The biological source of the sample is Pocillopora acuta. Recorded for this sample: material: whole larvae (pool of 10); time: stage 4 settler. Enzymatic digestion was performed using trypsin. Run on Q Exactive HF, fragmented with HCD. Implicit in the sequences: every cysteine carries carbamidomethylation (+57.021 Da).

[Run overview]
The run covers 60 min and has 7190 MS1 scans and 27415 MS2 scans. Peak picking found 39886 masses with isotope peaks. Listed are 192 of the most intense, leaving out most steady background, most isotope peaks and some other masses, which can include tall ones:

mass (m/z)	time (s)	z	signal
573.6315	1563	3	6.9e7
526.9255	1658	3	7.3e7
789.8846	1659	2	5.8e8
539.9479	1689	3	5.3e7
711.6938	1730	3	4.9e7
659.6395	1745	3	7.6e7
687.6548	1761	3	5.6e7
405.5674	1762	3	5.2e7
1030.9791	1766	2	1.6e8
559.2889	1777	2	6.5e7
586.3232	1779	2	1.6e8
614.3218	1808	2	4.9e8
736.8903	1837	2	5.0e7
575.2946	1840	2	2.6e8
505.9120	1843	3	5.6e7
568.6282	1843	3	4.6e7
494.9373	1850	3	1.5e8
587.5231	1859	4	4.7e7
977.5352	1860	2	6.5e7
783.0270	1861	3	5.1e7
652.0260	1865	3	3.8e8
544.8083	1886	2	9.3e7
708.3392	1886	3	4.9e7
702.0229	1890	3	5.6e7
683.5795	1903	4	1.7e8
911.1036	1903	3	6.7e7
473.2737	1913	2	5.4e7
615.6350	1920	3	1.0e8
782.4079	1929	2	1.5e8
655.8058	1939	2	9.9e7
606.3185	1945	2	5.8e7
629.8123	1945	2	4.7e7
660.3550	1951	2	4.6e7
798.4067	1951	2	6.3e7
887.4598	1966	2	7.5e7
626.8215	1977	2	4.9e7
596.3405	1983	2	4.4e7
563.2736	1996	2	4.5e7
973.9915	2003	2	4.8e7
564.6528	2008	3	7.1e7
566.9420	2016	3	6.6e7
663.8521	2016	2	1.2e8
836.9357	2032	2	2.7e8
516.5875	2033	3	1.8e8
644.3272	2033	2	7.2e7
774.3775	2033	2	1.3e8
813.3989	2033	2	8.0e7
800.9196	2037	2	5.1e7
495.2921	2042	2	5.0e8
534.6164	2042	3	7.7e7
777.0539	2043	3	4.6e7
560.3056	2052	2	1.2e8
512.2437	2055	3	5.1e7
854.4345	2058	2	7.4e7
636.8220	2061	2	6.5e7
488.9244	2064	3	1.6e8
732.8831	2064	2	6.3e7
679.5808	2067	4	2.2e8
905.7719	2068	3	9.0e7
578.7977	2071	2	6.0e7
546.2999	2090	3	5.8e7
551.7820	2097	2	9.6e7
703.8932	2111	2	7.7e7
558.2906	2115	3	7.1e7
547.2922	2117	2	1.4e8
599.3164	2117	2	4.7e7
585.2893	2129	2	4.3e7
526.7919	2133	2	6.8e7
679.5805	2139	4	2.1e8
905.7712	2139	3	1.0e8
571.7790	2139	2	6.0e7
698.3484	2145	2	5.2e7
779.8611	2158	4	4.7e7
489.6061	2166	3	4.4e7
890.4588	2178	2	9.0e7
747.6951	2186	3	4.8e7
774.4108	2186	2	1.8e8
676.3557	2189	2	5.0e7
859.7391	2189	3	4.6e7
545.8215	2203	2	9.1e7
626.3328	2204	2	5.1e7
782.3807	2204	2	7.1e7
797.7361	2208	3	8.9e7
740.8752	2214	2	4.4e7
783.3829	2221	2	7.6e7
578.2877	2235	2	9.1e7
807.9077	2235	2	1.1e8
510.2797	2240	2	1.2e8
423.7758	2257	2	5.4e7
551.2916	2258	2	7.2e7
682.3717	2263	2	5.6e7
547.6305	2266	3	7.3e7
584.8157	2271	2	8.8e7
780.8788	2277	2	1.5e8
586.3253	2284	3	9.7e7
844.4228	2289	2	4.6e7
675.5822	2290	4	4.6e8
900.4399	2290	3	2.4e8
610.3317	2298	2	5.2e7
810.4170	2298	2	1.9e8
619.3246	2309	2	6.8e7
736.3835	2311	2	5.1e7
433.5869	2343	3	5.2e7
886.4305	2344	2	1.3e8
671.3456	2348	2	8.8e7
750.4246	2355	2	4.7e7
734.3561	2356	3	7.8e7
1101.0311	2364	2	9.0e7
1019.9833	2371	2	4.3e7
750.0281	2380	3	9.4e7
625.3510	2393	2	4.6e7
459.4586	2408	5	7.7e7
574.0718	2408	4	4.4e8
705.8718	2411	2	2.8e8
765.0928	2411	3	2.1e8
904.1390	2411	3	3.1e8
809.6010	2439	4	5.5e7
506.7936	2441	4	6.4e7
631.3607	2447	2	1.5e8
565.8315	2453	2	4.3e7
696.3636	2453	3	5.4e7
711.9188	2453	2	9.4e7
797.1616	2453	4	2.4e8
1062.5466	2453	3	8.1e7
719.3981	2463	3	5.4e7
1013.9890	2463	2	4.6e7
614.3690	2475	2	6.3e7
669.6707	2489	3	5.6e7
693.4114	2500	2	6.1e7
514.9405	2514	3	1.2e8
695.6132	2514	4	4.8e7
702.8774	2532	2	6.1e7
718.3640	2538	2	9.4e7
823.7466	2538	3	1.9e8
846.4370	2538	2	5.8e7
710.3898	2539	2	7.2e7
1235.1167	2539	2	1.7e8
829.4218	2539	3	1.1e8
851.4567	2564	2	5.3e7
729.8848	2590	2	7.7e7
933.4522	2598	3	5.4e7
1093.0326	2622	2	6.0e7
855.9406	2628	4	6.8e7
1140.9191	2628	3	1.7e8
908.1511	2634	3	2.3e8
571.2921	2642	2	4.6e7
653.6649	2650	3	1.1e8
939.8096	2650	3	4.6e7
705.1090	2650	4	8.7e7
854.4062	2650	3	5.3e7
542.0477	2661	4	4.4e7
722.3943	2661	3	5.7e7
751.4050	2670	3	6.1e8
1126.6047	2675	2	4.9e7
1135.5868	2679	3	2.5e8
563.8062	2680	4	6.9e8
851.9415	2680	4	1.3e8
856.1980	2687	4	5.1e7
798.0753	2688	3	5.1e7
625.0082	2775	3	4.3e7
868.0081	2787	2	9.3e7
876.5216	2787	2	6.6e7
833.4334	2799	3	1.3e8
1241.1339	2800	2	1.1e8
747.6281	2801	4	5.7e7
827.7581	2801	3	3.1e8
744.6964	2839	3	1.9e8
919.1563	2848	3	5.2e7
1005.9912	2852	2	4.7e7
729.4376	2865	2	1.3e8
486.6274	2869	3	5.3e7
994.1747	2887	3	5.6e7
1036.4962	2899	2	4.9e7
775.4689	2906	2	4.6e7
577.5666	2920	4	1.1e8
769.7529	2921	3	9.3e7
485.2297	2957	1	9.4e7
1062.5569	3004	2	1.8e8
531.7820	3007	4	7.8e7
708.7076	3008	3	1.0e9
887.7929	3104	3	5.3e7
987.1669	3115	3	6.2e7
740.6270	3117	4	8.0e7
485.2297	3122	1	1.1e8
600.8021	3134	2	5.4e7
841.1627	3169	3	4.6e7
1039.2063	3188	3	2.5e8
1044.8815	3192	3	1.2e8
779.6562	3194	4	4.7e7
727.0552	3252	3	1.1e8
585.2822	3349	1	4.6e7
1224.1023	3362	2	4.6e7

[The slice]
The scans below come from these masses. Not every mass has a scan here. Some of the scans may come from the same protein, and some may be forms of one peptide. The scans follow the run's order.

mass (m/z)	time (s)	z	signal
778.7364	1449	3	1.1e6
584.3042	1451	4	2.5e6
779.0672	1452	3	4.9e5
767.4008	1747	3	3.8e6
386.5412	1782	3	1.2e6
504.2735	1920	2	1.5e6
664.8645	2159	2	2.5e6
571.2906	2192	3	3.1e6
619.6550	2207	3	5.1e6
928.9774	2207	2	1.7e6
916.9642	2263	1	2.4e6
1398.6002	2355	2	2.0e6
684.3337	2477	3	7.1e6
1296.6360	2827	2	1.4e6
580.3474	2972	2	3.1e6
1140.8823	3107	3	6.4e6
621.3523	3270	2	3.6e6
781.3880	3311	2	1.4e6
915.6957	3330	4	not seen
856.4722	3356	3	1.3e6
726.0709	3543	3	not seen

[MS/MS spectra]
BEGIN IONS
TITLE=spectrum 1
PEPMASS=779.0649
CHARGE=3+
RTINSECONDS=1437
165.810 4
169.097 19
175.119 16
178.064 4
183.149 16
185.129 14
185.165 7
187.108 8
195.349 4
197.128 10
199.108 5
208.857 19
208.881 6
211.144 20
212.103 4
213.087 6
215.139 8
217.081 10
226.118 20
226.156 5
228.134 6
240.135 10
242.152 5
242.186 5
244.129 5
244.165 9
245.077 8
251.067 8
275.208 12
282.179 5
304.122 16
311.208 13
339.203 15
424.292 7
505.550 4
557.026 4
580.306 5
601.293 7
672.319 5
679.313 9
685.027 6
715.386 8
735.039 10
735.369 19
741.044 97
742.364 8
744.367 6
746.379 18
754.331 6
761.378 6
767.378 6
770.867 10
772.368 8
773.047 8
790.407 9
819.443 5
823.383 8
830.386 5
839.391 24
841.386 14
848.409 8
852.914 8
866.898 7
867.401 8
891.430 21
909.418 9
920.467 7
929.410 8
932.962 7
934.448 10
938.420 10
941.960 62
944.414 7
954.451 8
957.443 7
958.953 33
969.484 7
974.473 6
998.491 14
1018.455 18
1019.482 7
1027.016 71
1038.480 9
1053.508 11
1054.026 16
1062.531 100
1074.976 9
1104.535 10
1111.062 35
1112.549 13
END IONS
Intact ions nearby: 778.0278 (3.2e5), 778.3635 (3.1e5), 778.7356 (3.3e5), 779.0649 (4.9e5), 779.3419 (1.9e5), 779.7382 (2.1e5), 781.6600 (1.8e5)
Best match: IPAGLTSDRLCETTSENTLKK with an M+1 precursor
Confidence: very likely
Protein: Galectin (A0A5H2QI57, Pocillopora damicornis)
Fragment annotation:
183.149 a2
211.144 b2
226.118 int PAG
242.152 int AGL
275.208 y2
282.179 b3
311.208 a4
339.203 b4
715.386 y6-17
741.044 y20(3+)
773.047 p-17(3+)
790.407 y13(2+)
819.443 y7
891.430 y15(2+)
932.962 y16-18(2+)
941.960 y16(2+)
998.491 y17(2+)
1027.016 y18(2+)
1053.508 y19-18(2+)
1054.026 y19-17(2+)
1062.531 y19(2+)
1111.062 y20(2+)

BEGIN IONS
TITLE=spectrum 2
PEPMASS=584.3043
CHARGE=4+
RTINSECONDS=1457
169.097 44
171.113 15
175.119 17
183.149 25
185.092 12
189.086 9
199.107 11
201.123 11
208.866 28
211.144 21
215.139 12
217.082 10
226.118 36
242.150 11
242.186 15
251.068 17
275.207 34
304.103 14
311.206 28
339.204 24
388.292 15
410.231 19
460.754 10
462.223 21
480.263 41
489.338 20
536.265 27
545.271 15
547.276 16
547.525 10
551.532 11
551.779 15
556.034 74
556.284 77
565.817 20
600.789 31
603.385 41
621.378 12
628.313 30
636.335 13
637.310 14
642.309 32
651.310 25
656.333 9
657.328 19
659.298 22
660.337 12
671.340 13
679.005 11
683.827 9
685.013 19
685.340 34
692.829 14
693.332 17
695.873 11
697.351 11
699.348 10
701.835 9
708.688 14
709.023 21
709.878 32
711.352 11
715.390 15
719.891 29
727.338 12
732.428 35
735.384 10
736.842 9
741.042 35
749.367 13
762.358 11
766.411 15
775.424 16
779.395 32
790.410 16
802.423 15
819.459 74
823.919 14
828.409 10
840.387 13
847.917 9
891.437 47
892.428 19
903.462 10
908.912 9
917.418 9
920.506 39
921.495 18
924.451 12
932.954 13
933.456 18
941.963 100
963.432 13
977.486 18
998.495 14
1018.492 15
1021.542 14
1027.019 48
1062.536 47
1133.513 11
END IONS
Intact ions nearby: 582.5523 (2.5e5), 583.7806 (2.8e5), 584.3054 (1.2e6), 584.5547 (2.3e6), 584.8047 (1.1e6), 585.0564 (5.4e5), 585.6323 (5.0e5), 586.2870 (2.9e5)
Best match: IPAGLTSDRLCETTSENTLKK
Confidence: near certain
Protein: Galectin (A0A5H2QI57, Pocillopora damicornis)
Fragment annotation:
169.097 int PA
171.113 int GL
183.149 a2
189.086 int TS
211.144 b2
215.139 int LT
217.082 int SE
226.118 int PAG
242.150 int AGL
242.186 int LK
275.207 y2
311.206 a4
339.204 b4
388.292 y3
410.231 y7(2+)
460.754 y8(2+)
489.338 y4
556.034 y20(4+)
556.284 y20(4+) iso1
603.385 y5
628.313 y16(3+)
657.328 b12(2+)
685.013 y18(3+)
699.348 b13-17(2+)
708.688 y19(3+)
709.023 y19(3+) iso1
715.390 y6-17
732.428 y6
741.042 y20(3+)
749.367 b14-18(2+)
790.410 y13(2+)
802.423 y7-17
819.459 y7
847.917 y14(2+)
891.437 y15(2+)
903.462 y8-17
920.506 y8
932.954 y16-18(2+)
933.456 y16-17(2+)
941.963 y16(2+)
998.495 y17(2+)
1018.492 y18-17(2+)
1021.542 y9
1027.019 y18(2+)
1062.536 y19(2+)

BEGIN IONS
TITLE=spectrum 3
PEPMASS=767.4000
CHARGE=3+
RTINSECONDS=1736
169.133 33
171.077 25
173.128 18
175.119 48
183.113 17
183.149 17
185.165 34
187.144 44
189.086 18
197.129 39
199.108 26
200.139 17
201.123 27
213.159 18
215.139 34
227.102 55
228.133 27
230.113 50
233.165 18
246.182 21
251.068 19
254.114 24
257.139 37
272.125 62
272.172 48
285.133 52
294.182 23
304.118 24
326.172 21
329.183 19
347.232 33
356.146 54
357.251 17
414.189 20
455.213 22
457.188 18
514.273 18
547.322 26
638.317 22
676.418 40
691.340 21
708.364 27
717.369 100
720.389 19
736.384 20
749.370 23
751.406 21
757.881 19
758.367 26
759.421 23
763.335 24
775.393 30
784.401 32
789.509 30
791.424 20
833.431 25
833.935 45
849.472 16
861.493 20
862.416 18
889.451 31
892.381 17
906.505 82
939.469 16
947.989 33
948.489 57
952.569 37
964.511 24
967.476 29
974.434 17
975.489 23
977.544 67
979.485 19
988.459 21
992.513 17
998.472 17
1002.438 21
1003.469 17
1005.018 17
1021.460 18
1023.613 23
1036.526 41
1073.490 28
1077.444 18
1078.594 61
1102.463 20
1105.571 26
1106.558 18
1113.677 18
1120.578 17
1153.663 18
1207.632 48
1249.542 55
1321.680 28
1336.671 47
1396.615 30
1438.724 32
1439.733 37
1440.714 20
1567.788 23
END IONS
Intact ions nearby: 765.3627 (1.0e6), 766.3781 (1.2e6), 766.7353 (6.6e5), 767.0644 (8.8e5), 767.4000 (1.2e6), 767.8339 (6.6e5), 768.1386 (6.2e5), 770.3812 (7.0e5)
Best match: TSTITQVQGN(deam)DEAYIYRPLK with an M+2 precursor
Confidence: likely
Next best: TSTITQVQ(deam)GNDEAYIYRPLK with an M+2 precursor, long shot; TSTITQVQGNDEAYIYRPLK with an M+3 precursor, long shot
The 1 Da shift has two readings: isotope or deamidation.
Protein: 116 kDa U5 small nuclear ribonucleoprotein component (pdam_00008167, A0A3M6TCC4, Pocillopora damicornis)
Fragment annotation under the best match:
171.077 b2-18
189.086 b2
272.125 b3-18
357.251 y3
676.418 y5
775.393 y13-18(2+)
784.401 y13(2+)
789.509 y6
833.935 y14(2+)
889.451 y15-17(2+)
939.469 y16-18(2+)
948.489 y16(2+)
952.569 y7
1005.018 y17(2+)
1023.613 y8
1439.733 y12
1567.788 y13

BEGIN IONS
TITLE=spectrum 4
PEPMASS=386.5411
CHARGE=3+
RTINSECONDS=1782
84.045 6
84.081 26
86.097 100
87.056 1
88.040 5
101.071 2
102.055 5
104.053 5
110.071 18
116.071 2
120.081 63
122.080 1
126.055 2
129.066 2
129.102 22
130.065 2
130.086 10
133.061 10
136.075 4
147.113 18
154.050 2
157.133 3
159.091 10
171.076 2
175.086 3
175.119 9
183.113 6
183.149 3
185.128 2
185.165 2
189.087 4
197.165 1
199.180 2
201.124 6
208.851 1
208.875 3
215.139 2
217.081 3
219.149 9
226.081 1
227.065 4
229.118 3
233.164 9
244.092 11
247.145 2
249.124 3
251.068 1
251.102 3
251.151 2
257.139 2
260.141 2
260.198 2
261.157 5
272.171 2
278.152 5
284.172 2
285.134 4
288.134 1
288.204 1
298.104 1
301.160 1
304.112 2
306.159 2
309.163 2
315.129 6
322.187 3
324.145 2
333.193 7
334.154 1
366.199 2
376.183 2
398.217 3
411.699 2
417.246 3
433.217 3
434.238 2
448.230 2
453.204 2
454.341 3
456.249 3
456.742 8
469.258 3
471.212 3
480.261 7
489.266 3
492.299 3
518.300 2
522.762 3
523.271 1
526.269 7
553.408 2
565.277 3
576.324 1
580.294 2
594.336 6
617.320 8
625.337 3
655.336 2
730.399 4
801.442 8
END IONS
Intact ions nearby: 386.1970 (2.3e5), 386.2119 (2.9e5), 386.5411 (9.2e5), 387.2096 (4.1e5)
Best match: LDQAIHFWK
Confidence: near certain
Protein: NIPSNAP domain-containing protein (PMEA_00002581, A0AAU9WE01, Pocillopora meandrina)
Fragment annotation:
84.045 Q-17 immonium
84.081 K-17 immonium
86.097 L/I immonium
88.040 D immonium
101.071 Q immonium
110.071 H immonium
120.081 F immonium
129.102 y1-18
130.086 y1-17
147.113 y1
157.133 int AI-28
159.091 W immonium
185.128 int AI
201.124 a2
229.118 b2
244.092 int DQ
251.151 int IH
257.139 int HF-28
285.134 int HF
306.159 int FW-28
309.163 y4(2+)
315.129 int DQA
322.187 int AIH
333.193 y2
334.154 int FW
398.217 int IHF
456.742 y7-17(2+)
469.258 int AIHF
471.212 int HFW
480.261 y3
522.762 y8(2+)
617.320 y4
730.399 y5
801.442 y6

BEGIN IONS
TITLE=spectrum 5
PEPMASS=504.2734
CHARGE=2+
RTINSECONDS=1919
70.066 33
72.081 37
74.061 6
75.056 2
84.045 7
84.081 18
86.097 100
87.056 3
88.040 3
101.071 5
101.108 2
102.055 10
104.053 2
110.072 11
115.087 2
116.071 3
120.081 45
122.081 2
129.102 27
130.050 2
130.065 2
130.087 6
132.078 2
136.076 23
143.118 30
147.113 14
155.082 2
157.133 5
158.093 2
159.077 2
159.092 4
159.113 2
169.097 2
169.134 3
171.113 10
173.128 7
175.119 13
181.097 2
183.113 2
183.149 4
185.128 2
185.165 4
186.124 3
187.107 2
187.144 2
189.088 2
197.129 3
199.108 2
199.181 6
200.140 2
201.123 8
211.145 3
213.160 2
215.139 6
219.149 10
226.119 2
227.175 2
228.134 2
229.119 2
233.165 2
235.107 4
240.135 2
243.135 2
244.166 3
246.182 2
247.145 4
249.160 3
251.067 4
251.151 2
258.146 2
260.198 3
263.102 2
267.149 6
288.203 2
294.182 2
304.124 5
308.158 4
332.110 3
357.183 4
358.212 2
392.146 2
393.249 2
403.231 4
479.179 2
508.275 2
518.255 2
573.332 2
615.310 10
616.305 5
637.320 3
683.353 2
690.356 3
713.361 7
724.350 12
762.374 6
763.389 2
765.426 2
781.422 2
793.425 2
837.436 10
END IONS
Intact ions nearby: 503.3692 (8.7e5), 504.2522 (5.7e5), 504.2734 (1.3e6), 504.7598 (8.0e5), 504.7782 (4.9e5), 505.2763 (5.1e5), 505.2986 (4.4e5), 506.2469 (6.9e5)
Best match: GILSEDFVK
Confidence: near certain
Protein: DUF885 domain-containing protein (pdam_00000337, A0A3M6UJ62, Pocillopora damicornis)
Fragment annotation:
72.081 V immonium
84.045 E-18 immonium
84.081 K-17 immonium
86.097 L/I immonium
88.040 D immonium
101.108 K immonium
102.055 E immonium
120.081 F immonium
129.102 y1-18
130.087 y1-17
143.118 a2
147.113 y1
171.113 b2
173.128 int LS-28
183.113 int LS-18
199.181 int IL-28
201.123 int LS
219.149 int FV-28
227.175 int IL
235.107 int DF-28
246.182 y2
247.145 int FV
263.102 int DF
332.110 int SED
392.146 int EDF
393.249 y3
479.179 int SEDF
508.275 y4
637.320 y5
724.350 y6
762.374 b7
837.436 y7

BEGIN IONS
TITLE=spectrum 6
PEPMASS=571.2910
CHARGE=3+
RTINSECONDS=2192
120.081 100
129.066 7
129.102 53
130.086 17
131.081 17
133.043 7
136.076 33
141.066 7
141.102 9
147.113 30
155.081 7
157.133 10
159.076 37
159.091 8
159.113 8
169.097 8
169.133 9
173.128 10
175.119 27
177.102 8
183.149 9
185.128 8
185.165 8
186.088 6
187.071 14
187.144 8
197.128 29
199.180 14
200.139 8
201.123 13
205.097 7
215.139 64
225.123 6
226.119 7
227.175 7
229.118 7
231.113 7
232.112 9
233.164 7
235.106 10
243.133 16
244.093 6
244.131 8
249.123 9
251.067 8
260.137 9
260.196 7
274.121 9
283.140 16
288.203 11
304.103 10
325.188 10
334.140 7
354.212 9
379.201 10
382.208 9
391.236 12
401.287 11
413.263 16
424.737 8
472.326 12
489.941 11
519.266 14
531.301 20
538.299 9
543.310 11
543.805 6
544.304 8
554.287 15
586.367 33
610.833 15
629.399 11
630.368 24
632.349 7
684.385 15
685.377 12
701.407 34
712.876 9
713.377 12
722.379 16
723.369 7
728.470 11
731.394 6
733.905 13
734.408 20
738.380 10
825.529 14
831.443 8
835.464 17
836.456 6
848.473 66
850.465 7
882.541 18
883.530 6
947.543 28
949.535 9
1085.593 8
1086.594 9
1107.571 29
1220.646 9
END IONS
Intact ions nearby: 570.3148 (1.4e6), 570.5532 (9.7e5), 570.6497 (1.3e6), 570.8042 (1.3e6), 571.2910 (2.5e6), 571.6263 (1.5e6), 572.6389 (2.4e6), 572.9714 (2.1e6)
Best match: TGEGFLCVFAVNNKR
Confidence: near certain
Protein: small monomeric GTPase (pdam_00015181, A0A3M6UEM1, Pocillopora damicornis)
Fragment annotation:
120.081 F immonium
131.081 a2
133.043 C(cam) immonium
141.066 b2-18
159.076 b2
175.119 y1
244.093 int GEG
334.140 int EGF
424.737 y7(2+)
531.301 y4
554.287 y9(2+)
610.833 y10(2+)
630.368 y5
684.385 y6-17
701.407 y6
712.876 y12(2+)
713.377 y12(2+) iso1
831.443 y7-17
848.473 y7
947.543 y8
1107.571 y9
1220.646 y10

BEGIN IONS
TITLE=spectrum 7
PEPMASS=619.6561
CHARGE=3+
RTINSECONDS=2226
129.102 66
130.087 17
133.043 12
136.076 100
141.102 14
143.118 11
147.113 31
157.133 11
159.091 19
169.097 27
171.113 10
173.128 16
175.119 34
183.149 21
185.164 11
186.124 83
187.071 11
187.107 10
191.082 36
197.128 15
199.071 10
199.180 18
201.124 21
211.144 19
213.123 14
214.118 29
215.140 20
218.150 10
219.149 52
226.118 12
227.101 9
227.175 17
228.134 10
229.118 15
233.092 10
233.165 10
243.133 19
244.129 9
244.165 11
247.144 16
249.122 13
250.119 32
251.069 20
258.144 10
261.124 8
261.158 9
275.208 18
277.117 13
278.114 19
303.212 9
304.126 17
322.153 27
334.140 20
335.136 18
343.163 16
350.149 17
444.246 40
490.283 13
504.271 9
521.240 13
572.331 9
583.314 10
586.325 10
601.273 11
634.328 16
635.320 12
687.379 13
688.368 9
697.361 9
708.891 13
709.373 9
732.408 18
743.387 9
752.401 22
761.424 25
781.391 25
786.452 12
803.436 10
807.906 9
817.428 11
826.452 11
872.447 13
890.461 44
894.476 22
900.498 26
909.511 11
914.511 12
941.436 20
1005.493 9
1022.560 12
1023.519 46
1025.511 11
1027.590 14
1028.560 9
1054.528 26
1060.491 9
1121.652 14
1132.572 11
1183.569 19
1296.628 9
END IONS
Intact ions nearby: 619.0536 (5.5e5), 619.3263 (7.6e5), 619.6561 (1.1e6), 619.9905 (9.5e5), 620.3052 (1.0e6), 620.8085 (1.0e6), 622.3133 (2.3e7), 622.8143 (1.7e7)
Best match: NYGLLLELDENGHITR
Confidence: very likely
Protein: Strictosidine synthase conserved region domain-containing protein (pdam_00012046, A0A3M6THT6, Pocillopora damicornis)
Fragment annotation:
136.076 Y immonium
175.119 y1
186.124 y3-18(2+)
250.119 a2
278.114 b2
335.136 b3
803.436 b7
941.436 y8
1054.528 y9
1183.569 y10

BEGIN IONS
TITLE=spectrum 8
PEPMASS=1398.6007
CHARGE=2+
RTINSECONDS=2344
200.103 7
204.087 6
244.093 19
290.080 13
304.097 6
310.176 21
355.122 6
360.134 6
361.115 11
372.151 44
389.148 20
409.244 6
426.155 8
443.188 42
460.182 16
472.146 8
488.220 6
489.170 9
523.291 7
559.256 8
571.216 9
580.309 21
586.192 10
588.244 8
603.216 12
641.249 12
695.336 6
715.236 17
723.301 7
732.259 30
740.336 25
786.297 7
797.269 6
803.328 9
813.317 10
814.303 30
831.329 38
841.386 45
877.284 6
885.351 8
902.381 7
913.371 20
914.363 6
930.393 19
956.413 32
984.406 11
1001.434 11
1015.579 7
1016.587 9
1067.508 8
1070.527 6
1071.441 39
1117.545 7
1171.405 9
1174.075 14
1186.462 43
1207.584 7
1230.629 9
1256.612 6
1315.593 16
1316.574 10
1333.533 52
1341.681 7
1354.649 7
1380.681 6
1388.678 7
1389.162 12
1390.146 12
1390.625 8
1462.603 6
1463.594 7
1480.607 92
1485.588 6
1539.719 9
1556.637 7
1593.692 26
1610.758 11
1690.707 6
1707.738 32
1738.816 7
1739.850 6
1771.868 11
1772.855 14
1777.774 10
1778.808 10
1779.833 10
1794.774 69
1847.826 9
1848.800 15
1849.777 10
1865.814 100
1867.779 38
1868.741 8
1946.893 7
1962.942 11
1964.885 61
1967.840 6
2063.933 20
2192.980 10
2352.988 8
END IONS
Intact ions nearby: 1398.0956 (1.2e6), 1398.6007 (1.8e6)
Best match: NEQACEVVASNIFFDDDTCGNVYK with an M+1 precursor
Confidence: near certain
Protein: Galectin (A0A5H2QI57, Pocillopora damicornis)
Fragment annotation:
200.103 int QA
244.093 b2
290.080 int CE
310.176 y2
355.122 b3-17
360.134 int QAC
361.115 int ACE
372.151 b3
389.148 int CEV
409.244 y3
443.188 b4
460.182 int ACEV
488.220 int CEVV
523.291 y4
580.309 y5
586.192 b5-17
603.216 b5
715.236 b6-17
732.259 b6
740.336 y6
813.317 b7-18
814.303 b7-17
831.329 b7
841.386 y7
913.371 b8-17
930.393 b8
956.413 y8
984.406 b9-17
1001.434 b9
1071.441 y9
1186.462 y10
1315.593 b12
1333.533 y11
1462.603 y12-18
1463.594 y12-18 iso1
1480.607 y12
1593.692 y13
1690.707 y14-17
1707.738 y14
1794.774 y15
1865.814 y16
1964.885 y17
2063.933 y18
2192.980 y19
2352.988 y20

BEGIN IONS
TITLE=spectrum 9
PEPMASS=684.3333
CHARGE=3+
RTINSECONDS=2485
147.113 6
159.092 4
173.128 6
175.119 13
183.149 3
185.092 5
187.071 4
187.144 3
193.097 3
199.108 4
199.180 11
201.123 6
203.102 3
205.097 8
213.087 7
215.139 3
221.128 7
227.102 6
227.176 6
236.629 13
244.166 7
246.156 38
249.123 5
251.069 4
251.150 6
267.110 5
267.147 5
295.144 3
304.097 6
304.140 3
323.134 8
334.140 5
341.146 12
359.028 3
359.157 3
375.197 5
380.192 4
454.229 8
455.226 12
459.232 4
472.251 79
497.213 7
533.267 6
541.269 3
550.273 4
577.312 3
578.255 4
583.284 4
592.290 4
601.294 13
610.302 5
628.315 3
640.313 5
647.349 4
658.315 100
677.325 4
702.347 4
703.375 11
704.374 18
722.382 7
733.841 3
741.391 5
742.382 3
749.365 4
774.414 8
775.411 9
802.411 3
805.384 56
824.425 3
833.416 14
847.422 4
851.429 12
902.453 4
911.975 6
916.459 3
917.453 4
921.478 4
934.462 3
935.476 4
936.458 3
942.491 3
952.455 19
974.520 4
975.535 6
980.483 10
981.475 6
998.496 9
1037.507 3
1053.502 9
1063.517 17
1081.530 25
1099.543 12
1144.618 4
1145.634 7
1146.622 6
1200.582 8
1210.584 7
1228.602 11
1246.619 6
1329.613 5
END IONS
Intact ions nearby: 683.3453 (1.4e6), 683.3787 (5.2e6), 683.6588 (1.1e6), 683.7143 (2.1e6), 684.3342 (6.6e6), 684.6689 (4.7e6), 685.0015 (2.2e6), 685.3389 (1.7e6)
Best match: ETQLLHEFTFFGEPEAR
Confidence: near certain
Protein: NIPSNAP domain-containing protein (PMEA_00002581, A0AAU9WE01, Pocillopora meandrina)
Fragment annotation:
175.119 y1
187.071 int GE
199.108 int EP-28
199.180 int LL-28
203.102 a2
205.097 int FG
213.087 b2-18
221.128 int FT-28
227.102 int EP
227.176 int LL
236.629 y4(2+)
246.156 y2
249.123 int FT
251.150 int LH
267.110 int HE
267.147 int FF-28
295.144 int FF
334.140 int FGE
341.146 b3-18
359.157 b3
375.197 y3
380.192 int LHE
454.229 b4-18
455.226 y4-17
472.251 y4
541.269 b9-18(2+)
550.273 b9(2+)
583.284 y5-18
601.294 y5
658.315 y6
704.374 b6-18
722.382 b6
733.841 y12(2+)
805.384 y7
833.416 b7-18
851.429 b7
952.455 y8
980.483 b8-18
981.475 b8-17
998.496 b8
1053.502 y9
1081.530 b9-18
1099.543 b9
1228.602 b10-18
1246.619 b10
1329.613 y11

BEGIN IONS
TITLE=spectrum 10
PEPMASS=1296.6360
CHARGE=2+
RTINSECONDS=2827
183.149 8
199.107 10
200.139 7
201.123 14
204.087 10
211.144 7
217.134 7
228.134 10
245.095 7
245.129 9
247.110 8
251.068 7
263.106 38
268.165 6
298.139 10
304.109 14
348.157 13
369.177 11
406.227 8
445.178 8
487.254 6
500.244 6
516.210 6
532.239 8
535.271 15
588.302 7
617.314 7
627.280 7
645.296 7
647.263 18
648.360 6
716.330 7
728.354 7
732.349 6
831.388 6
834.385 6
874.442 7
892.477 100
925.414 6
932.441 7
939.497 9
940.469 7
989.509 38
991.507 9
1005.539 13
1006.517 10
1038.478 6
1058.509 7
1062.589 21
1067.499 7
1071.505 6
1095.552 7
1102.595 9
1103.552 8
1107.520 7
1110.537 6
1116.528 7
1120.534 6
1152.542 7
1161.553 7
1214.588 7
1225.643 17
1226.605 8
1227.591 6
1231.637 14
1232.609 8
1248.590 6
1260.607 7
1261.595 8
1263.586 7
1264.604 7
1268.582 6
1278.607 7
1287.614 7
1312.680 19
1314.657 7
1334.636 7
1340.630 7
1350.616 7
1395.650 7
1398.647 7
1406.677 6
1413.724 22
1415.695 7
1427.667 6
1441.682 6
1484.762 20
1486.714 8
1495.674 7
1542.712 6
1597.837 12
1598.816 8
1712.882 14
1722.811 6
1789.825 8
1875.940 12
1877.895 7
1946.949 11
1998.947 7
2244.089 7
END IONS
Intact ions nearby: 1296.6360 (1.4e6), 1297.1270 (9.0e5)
Best match: TVM(ox)PAEAYDLATSYGIPFIETSAK with an M+1 precursor
Confidence: near certain
Protein: small monomeric GTPase (pdam_00015181, A0A3M6UEM1, Pocillopora damicornis)
Fragment annotation:
200.139 y2-18
201.123 b2
268.165 int GIP
298.139 int PAE
348.157 b3
369.177 int PAEA
406.227 y4
445.178 int M(ox)PAE
487.254 int PFIE
532.239 int PAEAY
535.271 y5
588.302 int PFIET
627.280 b6-18
645.296 b6
647.263 int PAEAYD
648.360 y6
716.330 b7
892.477 y8
1062.589 y10
1107.520 b10
1225.643 y11
1261.595 b12-18
1287.614 p-17(2+)
1312.680 y12
1413.724 y13
1484.762 y14
1597.837 y15
1712.882 y16
1875.940 y17
1946.949 y18
2244.089 y21

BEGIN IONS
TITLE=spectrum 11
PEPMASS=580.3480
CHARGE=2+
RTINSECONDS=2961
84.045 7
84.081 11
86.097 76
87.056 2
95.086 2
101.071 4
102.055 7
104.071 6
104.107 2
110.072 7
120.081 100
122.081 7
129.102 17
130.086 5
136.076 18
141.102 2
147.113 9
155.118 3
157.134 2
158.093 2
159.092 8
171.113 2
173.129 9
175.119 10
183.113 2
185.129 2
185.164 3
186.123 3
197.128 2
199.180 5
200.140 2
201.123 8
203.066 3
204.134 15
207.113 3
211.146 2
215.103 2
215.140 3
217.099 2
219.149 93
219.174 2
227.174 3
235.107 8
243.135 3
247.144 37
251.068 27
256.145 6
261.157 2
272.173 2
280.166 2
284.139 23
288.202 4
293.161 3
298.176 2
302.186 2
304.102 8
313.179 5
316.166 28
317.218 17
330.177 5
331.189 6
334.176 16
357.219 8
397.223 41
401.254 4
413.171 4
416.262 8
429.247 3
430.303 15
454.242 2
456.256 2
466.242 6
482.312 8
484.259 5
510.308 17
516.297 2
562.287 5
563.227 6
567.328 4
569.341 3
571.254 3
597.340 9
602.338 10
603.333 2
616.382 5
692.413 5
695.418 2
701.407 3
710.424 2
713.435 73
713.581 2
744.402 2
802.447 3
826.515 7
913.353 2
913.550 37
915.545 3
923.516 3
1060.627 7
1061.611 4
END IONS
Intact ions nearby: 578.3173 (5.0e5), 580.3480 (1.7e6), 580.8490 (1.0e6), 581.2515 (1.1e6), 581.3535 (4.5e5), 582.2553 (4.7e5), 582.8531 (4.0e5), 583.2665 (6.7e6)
Best match: VFSLPWLIGK
Confidence: near certain
Protein: Strictosidine synthase conserved region domain-containing protein (pdam_00012046, A0A3M6THT6, Pocillopora damicornis)
Fragment annotation:
84.081 K-17 immonium
86.097 L/I immonium
120.081 F immonium
129.102 y1-18
130.086 y1-17
147.113 y1
159.092 W immonium
171.113 int IG
173.129 int SL-28
183.113 int SL-18
186.123 y2-18
199.180 int LI-28
201.123 int SL
204.134 y2
207.113 int FS-28
211.146 int LP
219.149 a2
227.174 int LI
235.107 int FS
247.144 b2
256.145 int PW-28
280.166 int SLP-18
284.139 int PW
298.176 int SLP
316.166 b3-18
317.218 y3
334.176 b3
357.219 y6(2+)
397.223 int LPW
429.247 b4-18
430.303 y4
484.259 int SLPW
510.308 int LPWL
567.328 int PWLIG
616.382 y5
713.435 y6
826.515 y7
913.550 y8
1060.627 y9

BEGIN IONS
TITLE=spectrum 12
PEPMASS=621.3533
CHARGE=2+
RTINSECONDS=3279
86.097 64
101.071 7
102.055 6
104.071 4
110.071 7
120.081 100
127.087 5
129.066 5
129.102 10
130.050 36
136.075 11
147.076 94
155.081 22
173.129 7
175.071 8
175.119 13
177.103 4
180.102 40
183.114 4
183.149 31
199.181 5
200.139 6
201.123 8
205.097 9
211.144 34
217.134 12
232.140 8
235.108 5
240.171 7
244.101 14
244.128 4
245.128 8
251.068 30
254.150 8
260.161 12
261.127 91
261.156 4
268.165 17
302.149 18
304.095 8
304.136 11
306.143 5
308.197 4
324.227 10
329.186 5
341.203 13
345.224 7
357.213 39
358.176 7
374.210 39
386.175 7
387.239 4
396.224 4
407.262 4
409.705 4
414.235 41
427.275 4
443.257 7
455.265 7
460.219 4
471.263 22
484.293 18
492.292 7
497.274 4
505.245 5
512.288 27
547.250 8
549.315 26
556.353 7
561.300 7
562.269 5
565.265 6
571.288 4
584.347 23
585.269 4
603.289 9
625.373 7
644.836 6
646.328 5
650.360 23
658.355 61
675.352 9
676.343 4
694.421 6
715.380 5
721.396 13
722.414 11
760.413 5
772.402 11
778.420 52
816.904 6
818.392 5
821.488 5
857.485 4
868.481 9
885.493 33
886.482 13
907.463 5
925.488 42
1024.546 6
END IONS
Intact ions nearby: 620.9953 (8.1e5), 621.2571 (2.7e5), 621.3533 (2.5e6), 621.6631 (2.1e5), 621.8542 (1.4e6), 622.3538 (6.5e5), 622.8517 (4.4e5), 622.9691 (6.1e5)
Best match: IM(ox)IPLPFGPLQ
Confidence: near certain
Protein: NIPSNAP domain-containing protein (PMEA_00002581, A0AAU9WE01, Pocillopora meandrina)
Fragment annotation:
86.097 L/I immonium
101.071 Q immonium
120.081 F immonium
127.087 int GP-28
129.066 y1-18
130.050 y1-17
147.076 y1
155.081 int GP
177.103 int FG-28
183.149 int IP-28
205.097 int FG
211.144 int IP
217.134 int PF-28
245.128 int PF
260.161 y2
261.127 b2
268.165 int GPL
302.149 int PFG
308.197 int PLP
324.227 int IPL
357.213 y3
358.176 int M(ox)IP
374.210 b3
396.224 y4-18
407.262 b4-64
414.235 y4
455.265 int PLPF
471.263 b4
512.288 int PLPFG
556.353 a5
561.300 y5
584.347 b5
658.355 y6
821.488 b8-64
885.493 b8

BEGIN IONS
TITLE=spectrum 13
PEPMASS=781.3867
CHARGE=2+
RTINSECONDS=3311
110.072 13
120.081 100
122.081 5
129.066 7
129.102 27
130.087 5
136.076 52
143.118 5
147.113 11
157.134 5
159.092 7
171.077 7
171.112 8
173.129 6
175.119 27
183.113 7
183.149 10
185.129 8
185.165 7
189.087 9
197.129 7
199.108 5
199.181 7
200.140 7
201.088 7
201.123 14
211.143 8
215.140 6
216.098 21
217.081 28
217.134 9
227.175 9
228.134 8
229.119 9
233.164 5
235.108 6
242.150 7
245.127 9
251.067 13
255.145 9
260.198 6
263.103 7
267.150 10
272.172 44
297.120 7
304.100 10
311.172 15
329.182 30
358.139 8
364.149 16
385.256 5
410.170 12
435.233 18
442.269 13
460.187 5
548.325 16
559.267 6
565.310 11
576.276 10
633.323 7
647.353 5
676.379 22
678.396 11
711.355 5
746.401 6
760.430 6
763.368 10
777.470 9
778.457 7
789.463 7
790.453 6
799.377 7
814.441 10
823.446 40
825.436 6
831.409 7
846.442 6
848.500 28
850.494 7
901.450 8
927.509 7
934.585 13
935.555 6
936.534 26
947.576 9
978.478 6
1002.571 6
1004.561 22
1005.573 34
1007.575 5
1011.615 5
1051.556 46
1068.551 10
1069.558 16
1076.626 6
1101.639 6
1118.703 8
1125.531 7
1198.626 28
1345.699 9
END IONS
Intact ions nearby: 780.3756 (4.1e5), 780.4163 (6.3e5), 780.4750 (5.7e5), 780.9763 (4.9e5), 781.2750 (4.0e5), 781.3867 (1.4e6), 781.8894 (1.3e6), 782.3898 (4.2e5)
Best match: TDFFDLFQLYPR
Confidence: near certain
Protein: Strictosidine synthase conserved region domain-containing protein (pdam_00012046, A0A3M6THT6, Pocillopora damicornis)
Fragment annotation:
120.081 F immonium
136.076 Y immonium
175.119 y1
189.087 a2
217.081 b2
255.145 y2-17
272.172 y2
364.149 b3
410.170 int DFF
435.233 y3
548.325 y4
676.379 y5
823.446 y6
936.534 y7
1051.556 y8
1198.626 y9
1345.699 y10

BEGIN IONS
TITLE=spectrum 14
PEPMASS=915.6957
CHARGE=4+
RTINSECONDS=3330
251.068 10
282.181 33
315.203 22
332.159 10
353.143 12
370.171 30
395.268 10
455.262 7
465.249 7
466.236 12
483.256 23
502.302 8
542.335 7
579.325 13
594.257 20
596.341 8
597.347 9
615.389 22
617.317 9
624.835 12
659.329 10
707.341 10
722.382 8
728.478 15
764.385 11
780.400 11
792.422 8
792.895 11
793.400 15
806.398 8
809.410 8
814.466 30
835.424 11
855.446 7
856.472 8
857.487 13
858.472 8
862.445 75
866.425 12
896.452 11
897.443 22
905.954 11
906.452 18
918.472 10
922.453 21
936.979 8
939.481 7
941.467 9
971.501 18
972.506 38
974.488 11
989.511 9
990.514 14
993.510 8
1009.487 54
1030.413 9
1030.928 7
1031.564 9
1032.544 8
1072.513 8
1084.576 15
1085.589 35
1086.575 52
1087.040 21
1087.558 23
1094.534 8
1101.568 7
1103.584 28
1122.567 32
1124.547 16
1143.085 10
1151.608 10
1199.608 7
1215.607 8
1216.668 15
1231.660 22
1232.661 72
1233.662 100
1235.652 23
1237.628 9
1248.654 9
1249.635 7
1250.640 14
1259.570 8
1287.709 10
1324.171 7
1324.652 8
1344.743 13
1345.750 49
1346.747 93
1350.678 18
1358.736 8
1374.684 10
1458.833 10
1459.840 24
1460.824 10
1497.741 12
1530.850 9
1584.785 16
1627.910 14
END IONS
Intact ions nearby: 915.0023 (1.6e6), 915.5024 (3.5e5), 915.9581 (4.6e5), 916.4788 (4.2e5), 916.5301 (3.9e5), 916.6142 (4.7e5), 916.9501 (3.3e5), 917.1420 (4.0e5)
Best match: QQDDDAVAGLFSQIGELYVVHHIWAYEDLATR
Confidence: toss-up
Protein: NIPSNAP domain-containing protein (PMEA_00002581, A0AAU9WE01, Pocillopora meandrina), if the peptide is right
Fragment annotation:
855.446 y14(2+)
936.979 y15(2+)
993.510 y16(2+)
1124.547 y9
1143.085 y19(2+)
1237.628 y10
1250.640 y21(2+)
1324.171 y22(2+)
1374.684 y11

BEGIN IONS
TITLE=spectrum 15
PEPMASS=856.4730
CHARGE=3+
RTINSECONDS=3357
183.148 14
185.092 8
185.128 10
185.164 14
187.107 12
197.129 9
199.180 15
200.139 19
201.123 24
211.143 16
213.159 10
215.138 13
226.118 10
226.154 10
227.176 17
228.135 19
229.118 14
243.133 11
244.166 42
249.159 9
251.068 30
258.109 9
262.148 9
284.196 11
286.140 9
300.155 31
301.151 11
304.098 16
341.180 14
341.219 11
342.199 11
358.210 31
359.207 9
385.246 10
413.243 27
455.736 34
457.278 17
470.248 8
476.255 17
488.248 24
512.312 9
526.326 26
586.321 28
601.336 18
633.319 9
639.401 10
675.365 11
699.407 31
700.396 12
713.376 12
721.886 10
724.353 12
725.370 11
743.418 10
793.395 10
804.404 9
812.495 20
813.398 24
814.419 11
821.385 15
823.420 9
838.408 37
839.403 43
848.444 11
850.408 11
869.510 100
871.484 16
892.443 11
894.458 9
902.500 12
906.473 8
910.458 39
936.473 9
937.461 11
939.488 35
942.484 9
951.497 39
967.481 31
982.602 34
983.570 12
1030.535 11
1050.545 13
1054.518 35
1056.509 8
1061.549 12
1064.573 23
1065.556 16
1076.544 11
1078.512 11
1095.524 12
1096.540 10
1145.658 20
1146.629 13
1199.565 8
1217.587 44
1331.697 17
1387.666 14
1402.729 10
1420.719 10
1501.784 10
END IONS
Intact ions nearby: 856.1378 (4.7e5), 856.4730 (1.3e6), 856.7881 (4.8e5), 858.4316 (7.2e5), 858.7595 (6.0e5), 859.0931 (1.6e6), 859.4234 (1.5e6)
Best match: FDKYGINLIVADAYLGLLEVNPK with an M+2 precursor
Confidence: near certain
Protein: Strictosidine synthase conserved region domain-containing protein (pdam_00012046, A0A3M6THT6, Pocillopora damicornis)
Fragment annotation:
226.154 y2-18
244.166 y2
258.109 int ADA
284.196 int IVA
286.140 int VAD
341.180 y3-17
341.219 int INL
358.210 y3
413.243 int GLLE
457.278 y4
476.255 b8(2+)
586.321 y5
675.365 b12(2+)
699.407 y6
724.353 b6
812.495 y7
821.385 b7-17
838.408 b7
869.510 y8
951.497 b8
982.602 y9
1064.573 b9
1145.658 y10
1146.629 b10-17
1331.697 y12
1402.729 b13-18
1420.719 b13

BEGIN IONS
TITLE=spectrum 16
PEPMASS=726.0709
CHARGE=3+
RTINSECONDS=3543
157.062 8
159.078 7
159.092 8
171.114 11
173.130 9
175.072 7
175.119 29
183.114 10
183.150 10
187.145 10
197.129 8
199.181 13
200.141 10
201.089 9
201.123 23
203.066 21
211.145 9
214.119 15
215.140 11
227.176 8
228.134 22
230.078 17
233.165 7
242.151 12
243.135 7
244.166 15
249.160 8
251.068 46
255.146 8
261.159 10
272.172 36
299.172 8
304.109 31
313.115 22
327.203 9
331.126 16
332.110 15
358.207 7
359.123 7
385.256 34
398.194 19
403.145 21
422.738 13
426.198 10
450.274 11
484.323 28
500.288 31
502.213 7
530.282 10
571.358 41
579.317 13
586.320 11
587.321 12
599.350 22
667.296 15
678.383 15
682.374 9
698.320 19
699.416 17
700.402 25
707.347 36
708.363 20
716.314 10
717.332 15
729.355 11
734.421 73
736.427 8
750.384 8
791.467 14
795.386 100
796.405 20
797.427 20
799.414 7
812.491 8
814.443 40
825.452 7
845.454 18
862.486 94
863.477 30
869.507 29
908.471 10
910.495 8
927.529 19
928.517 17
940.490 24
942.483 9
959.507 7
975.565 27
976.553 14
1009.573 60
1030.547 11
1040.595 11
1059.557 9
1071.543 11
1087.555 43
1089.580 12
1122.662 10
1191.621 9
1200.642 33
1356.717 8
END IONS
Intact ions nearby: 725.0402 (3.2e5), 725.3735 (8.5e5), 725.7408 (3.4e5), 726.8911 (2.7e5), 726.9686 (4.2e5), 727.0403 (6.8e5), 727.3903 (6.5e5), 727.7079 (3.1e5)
Best match: YGINLIVADAYLGLLEVNPK with an M+1 precursor
Confidence: toss-up
Next best: YGIN(deam)LIVADAYLGLLEVNPK, long shot
The 1 Da shift has two readings: isotope or deamidation.
Protein: Strictosidine synthase conserved region domain-containing protein (pdam_00012046, A0A3M6THT6, Pocillopora damicornis), if the peptide is right
Fragment annotation under the best match:
244.166 y2
358.207 y3
586.320 y5
587.321 y5 iso1
682.374 y6-17
699.416 y6
812.491 y7
869.507 y8
942.483 b9-17
959.507 b9
1030.547 b10

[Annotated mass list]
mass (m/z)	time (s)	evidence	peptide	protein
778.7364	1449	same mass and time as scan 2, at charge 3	IPAGLTSDRLCETTSENTLKK	Galectin (A0A5H2QI57)
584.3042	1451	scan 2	IPAGLTSDRLCETTSENTLKK	Galectin (A0A5H2QI57)
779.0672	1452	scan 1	IPAGLTSDRLCETTSENTLKK with an M+1 precursor	Galectin (A0A5H2QI57)
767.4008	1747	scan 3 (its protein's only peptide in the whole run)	TSTITQVQGN(deam)DEAYIYRPLK with an M+2 precursor (uncertain)	116 kDa U5 small nuclear ribonucleoprotein component (A0A3M6TCC4) (rests on one peptide)
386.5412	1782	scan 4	LDQAIHFWK	NIPSNAP domain-containing protein (A0AAU9WE01)
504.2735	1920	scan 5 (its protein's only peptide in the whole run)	GILSEDFVK	DUF885 domain-containing protein (A0A3M6UJ62) (rests on one peptide)
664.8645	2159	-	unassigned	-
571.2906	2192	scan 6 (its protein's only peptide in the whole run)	TGEGFLCVFAVNNKR	small monomeric GTPase (A0A3M6UEM1) (rests on one peptide)
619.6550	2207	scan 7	NYGLLLELDENGHITR	Strictosidine synthase conserved region domain-containing protein (A0A3M6THT6)
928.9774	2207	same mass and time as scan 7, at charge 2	NYGLLLELDENGHITR	Strictosidine synthase conserved region domain-containing protein (A0A3M6THT6)
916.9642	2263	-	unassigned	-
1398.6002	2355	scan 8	NEQACEVVASNIFFDDDTCGNVYK with an M+1 precursor	Galectin (A0A5H2QI57)
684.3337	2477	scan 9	ETQLLHEFTFFGEPEAR	NIPSNAP domain-containing protein (A0AAU9WE01)
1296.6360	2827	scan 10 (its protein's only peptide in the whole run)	TVM(ox)PAEAYDLATSYGIPFIETSAK with an M+1 precursor	small monomeric GTPase (A0A3M6UEM1) (rests on one peptide)
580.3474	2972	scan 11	VFSLPWLIGK	Strictosidine synthase conserved region domain-containing protein (A0A3M6THT6)
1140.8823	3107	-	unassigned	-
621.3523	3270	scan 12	IM(ox)IPLPFGPLQ	NIPSNAP domain-containing protein (A0AAU9WE01)
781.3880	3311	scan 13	TDFFDLFQLYPR	Strictosidine synthase conserved region domain-containing protein (A0A3M6THT6)
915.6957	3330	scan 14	QQDDDAVAGLFSQIGELYVVHHIWAYEDLATR (uncertain)	NIPSNAP domain-containing protein (A0AAU9WE01), if the peptide is right
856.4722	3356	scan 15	FDKYGINLIVADAYLGLLEVNPK with an M+2 precursor	Strictosidine synthase conserved region domain-containing protein (A0A3M6THT6)
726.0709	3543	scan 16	YGINLIVADAYLGLLEVNPK with an M+1 precursor (only a guess)	Strictosidine synthase conserved region domain-containing protein (A0A3M6THT6), if the peptide is right

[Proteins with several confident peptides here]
- Scans 1, 2 and 8: 2 peptides of Galectin (A0A5H2QI57, Pocillopora damicornis). These scans cover residues 200-220 and 227-250 of its 293 residues.
- Scans 4, 9 and 12: 3 peptides of NIPSNAP domain-containing protein (PMEA_00002581, A0AAU9WE01, Pocillopora meandrina). These scans cover residues 117-125, 161-177 and 272-282 of its 282 residues. Scan 14 may belong here too.
- Scans 6 and 10: 2 peptides of small monomeric GTPase (pdam_00015181, A0A3M6UEM1, Pocillopora damicornis). These scans cover residues 74-88 and 123-146 of its 183 residues.
- Scans 7, 11, 13 and 15: 4 peptides of Strictosidine synthase conserved region domain-containing protein (pdam_00012046, A0A3M6THT6, Pocillopora damicornis). These scans cover residues 367-389, 535-546, 554-563 and 567-582 of its 623 residues. Scan 16 may belong here too.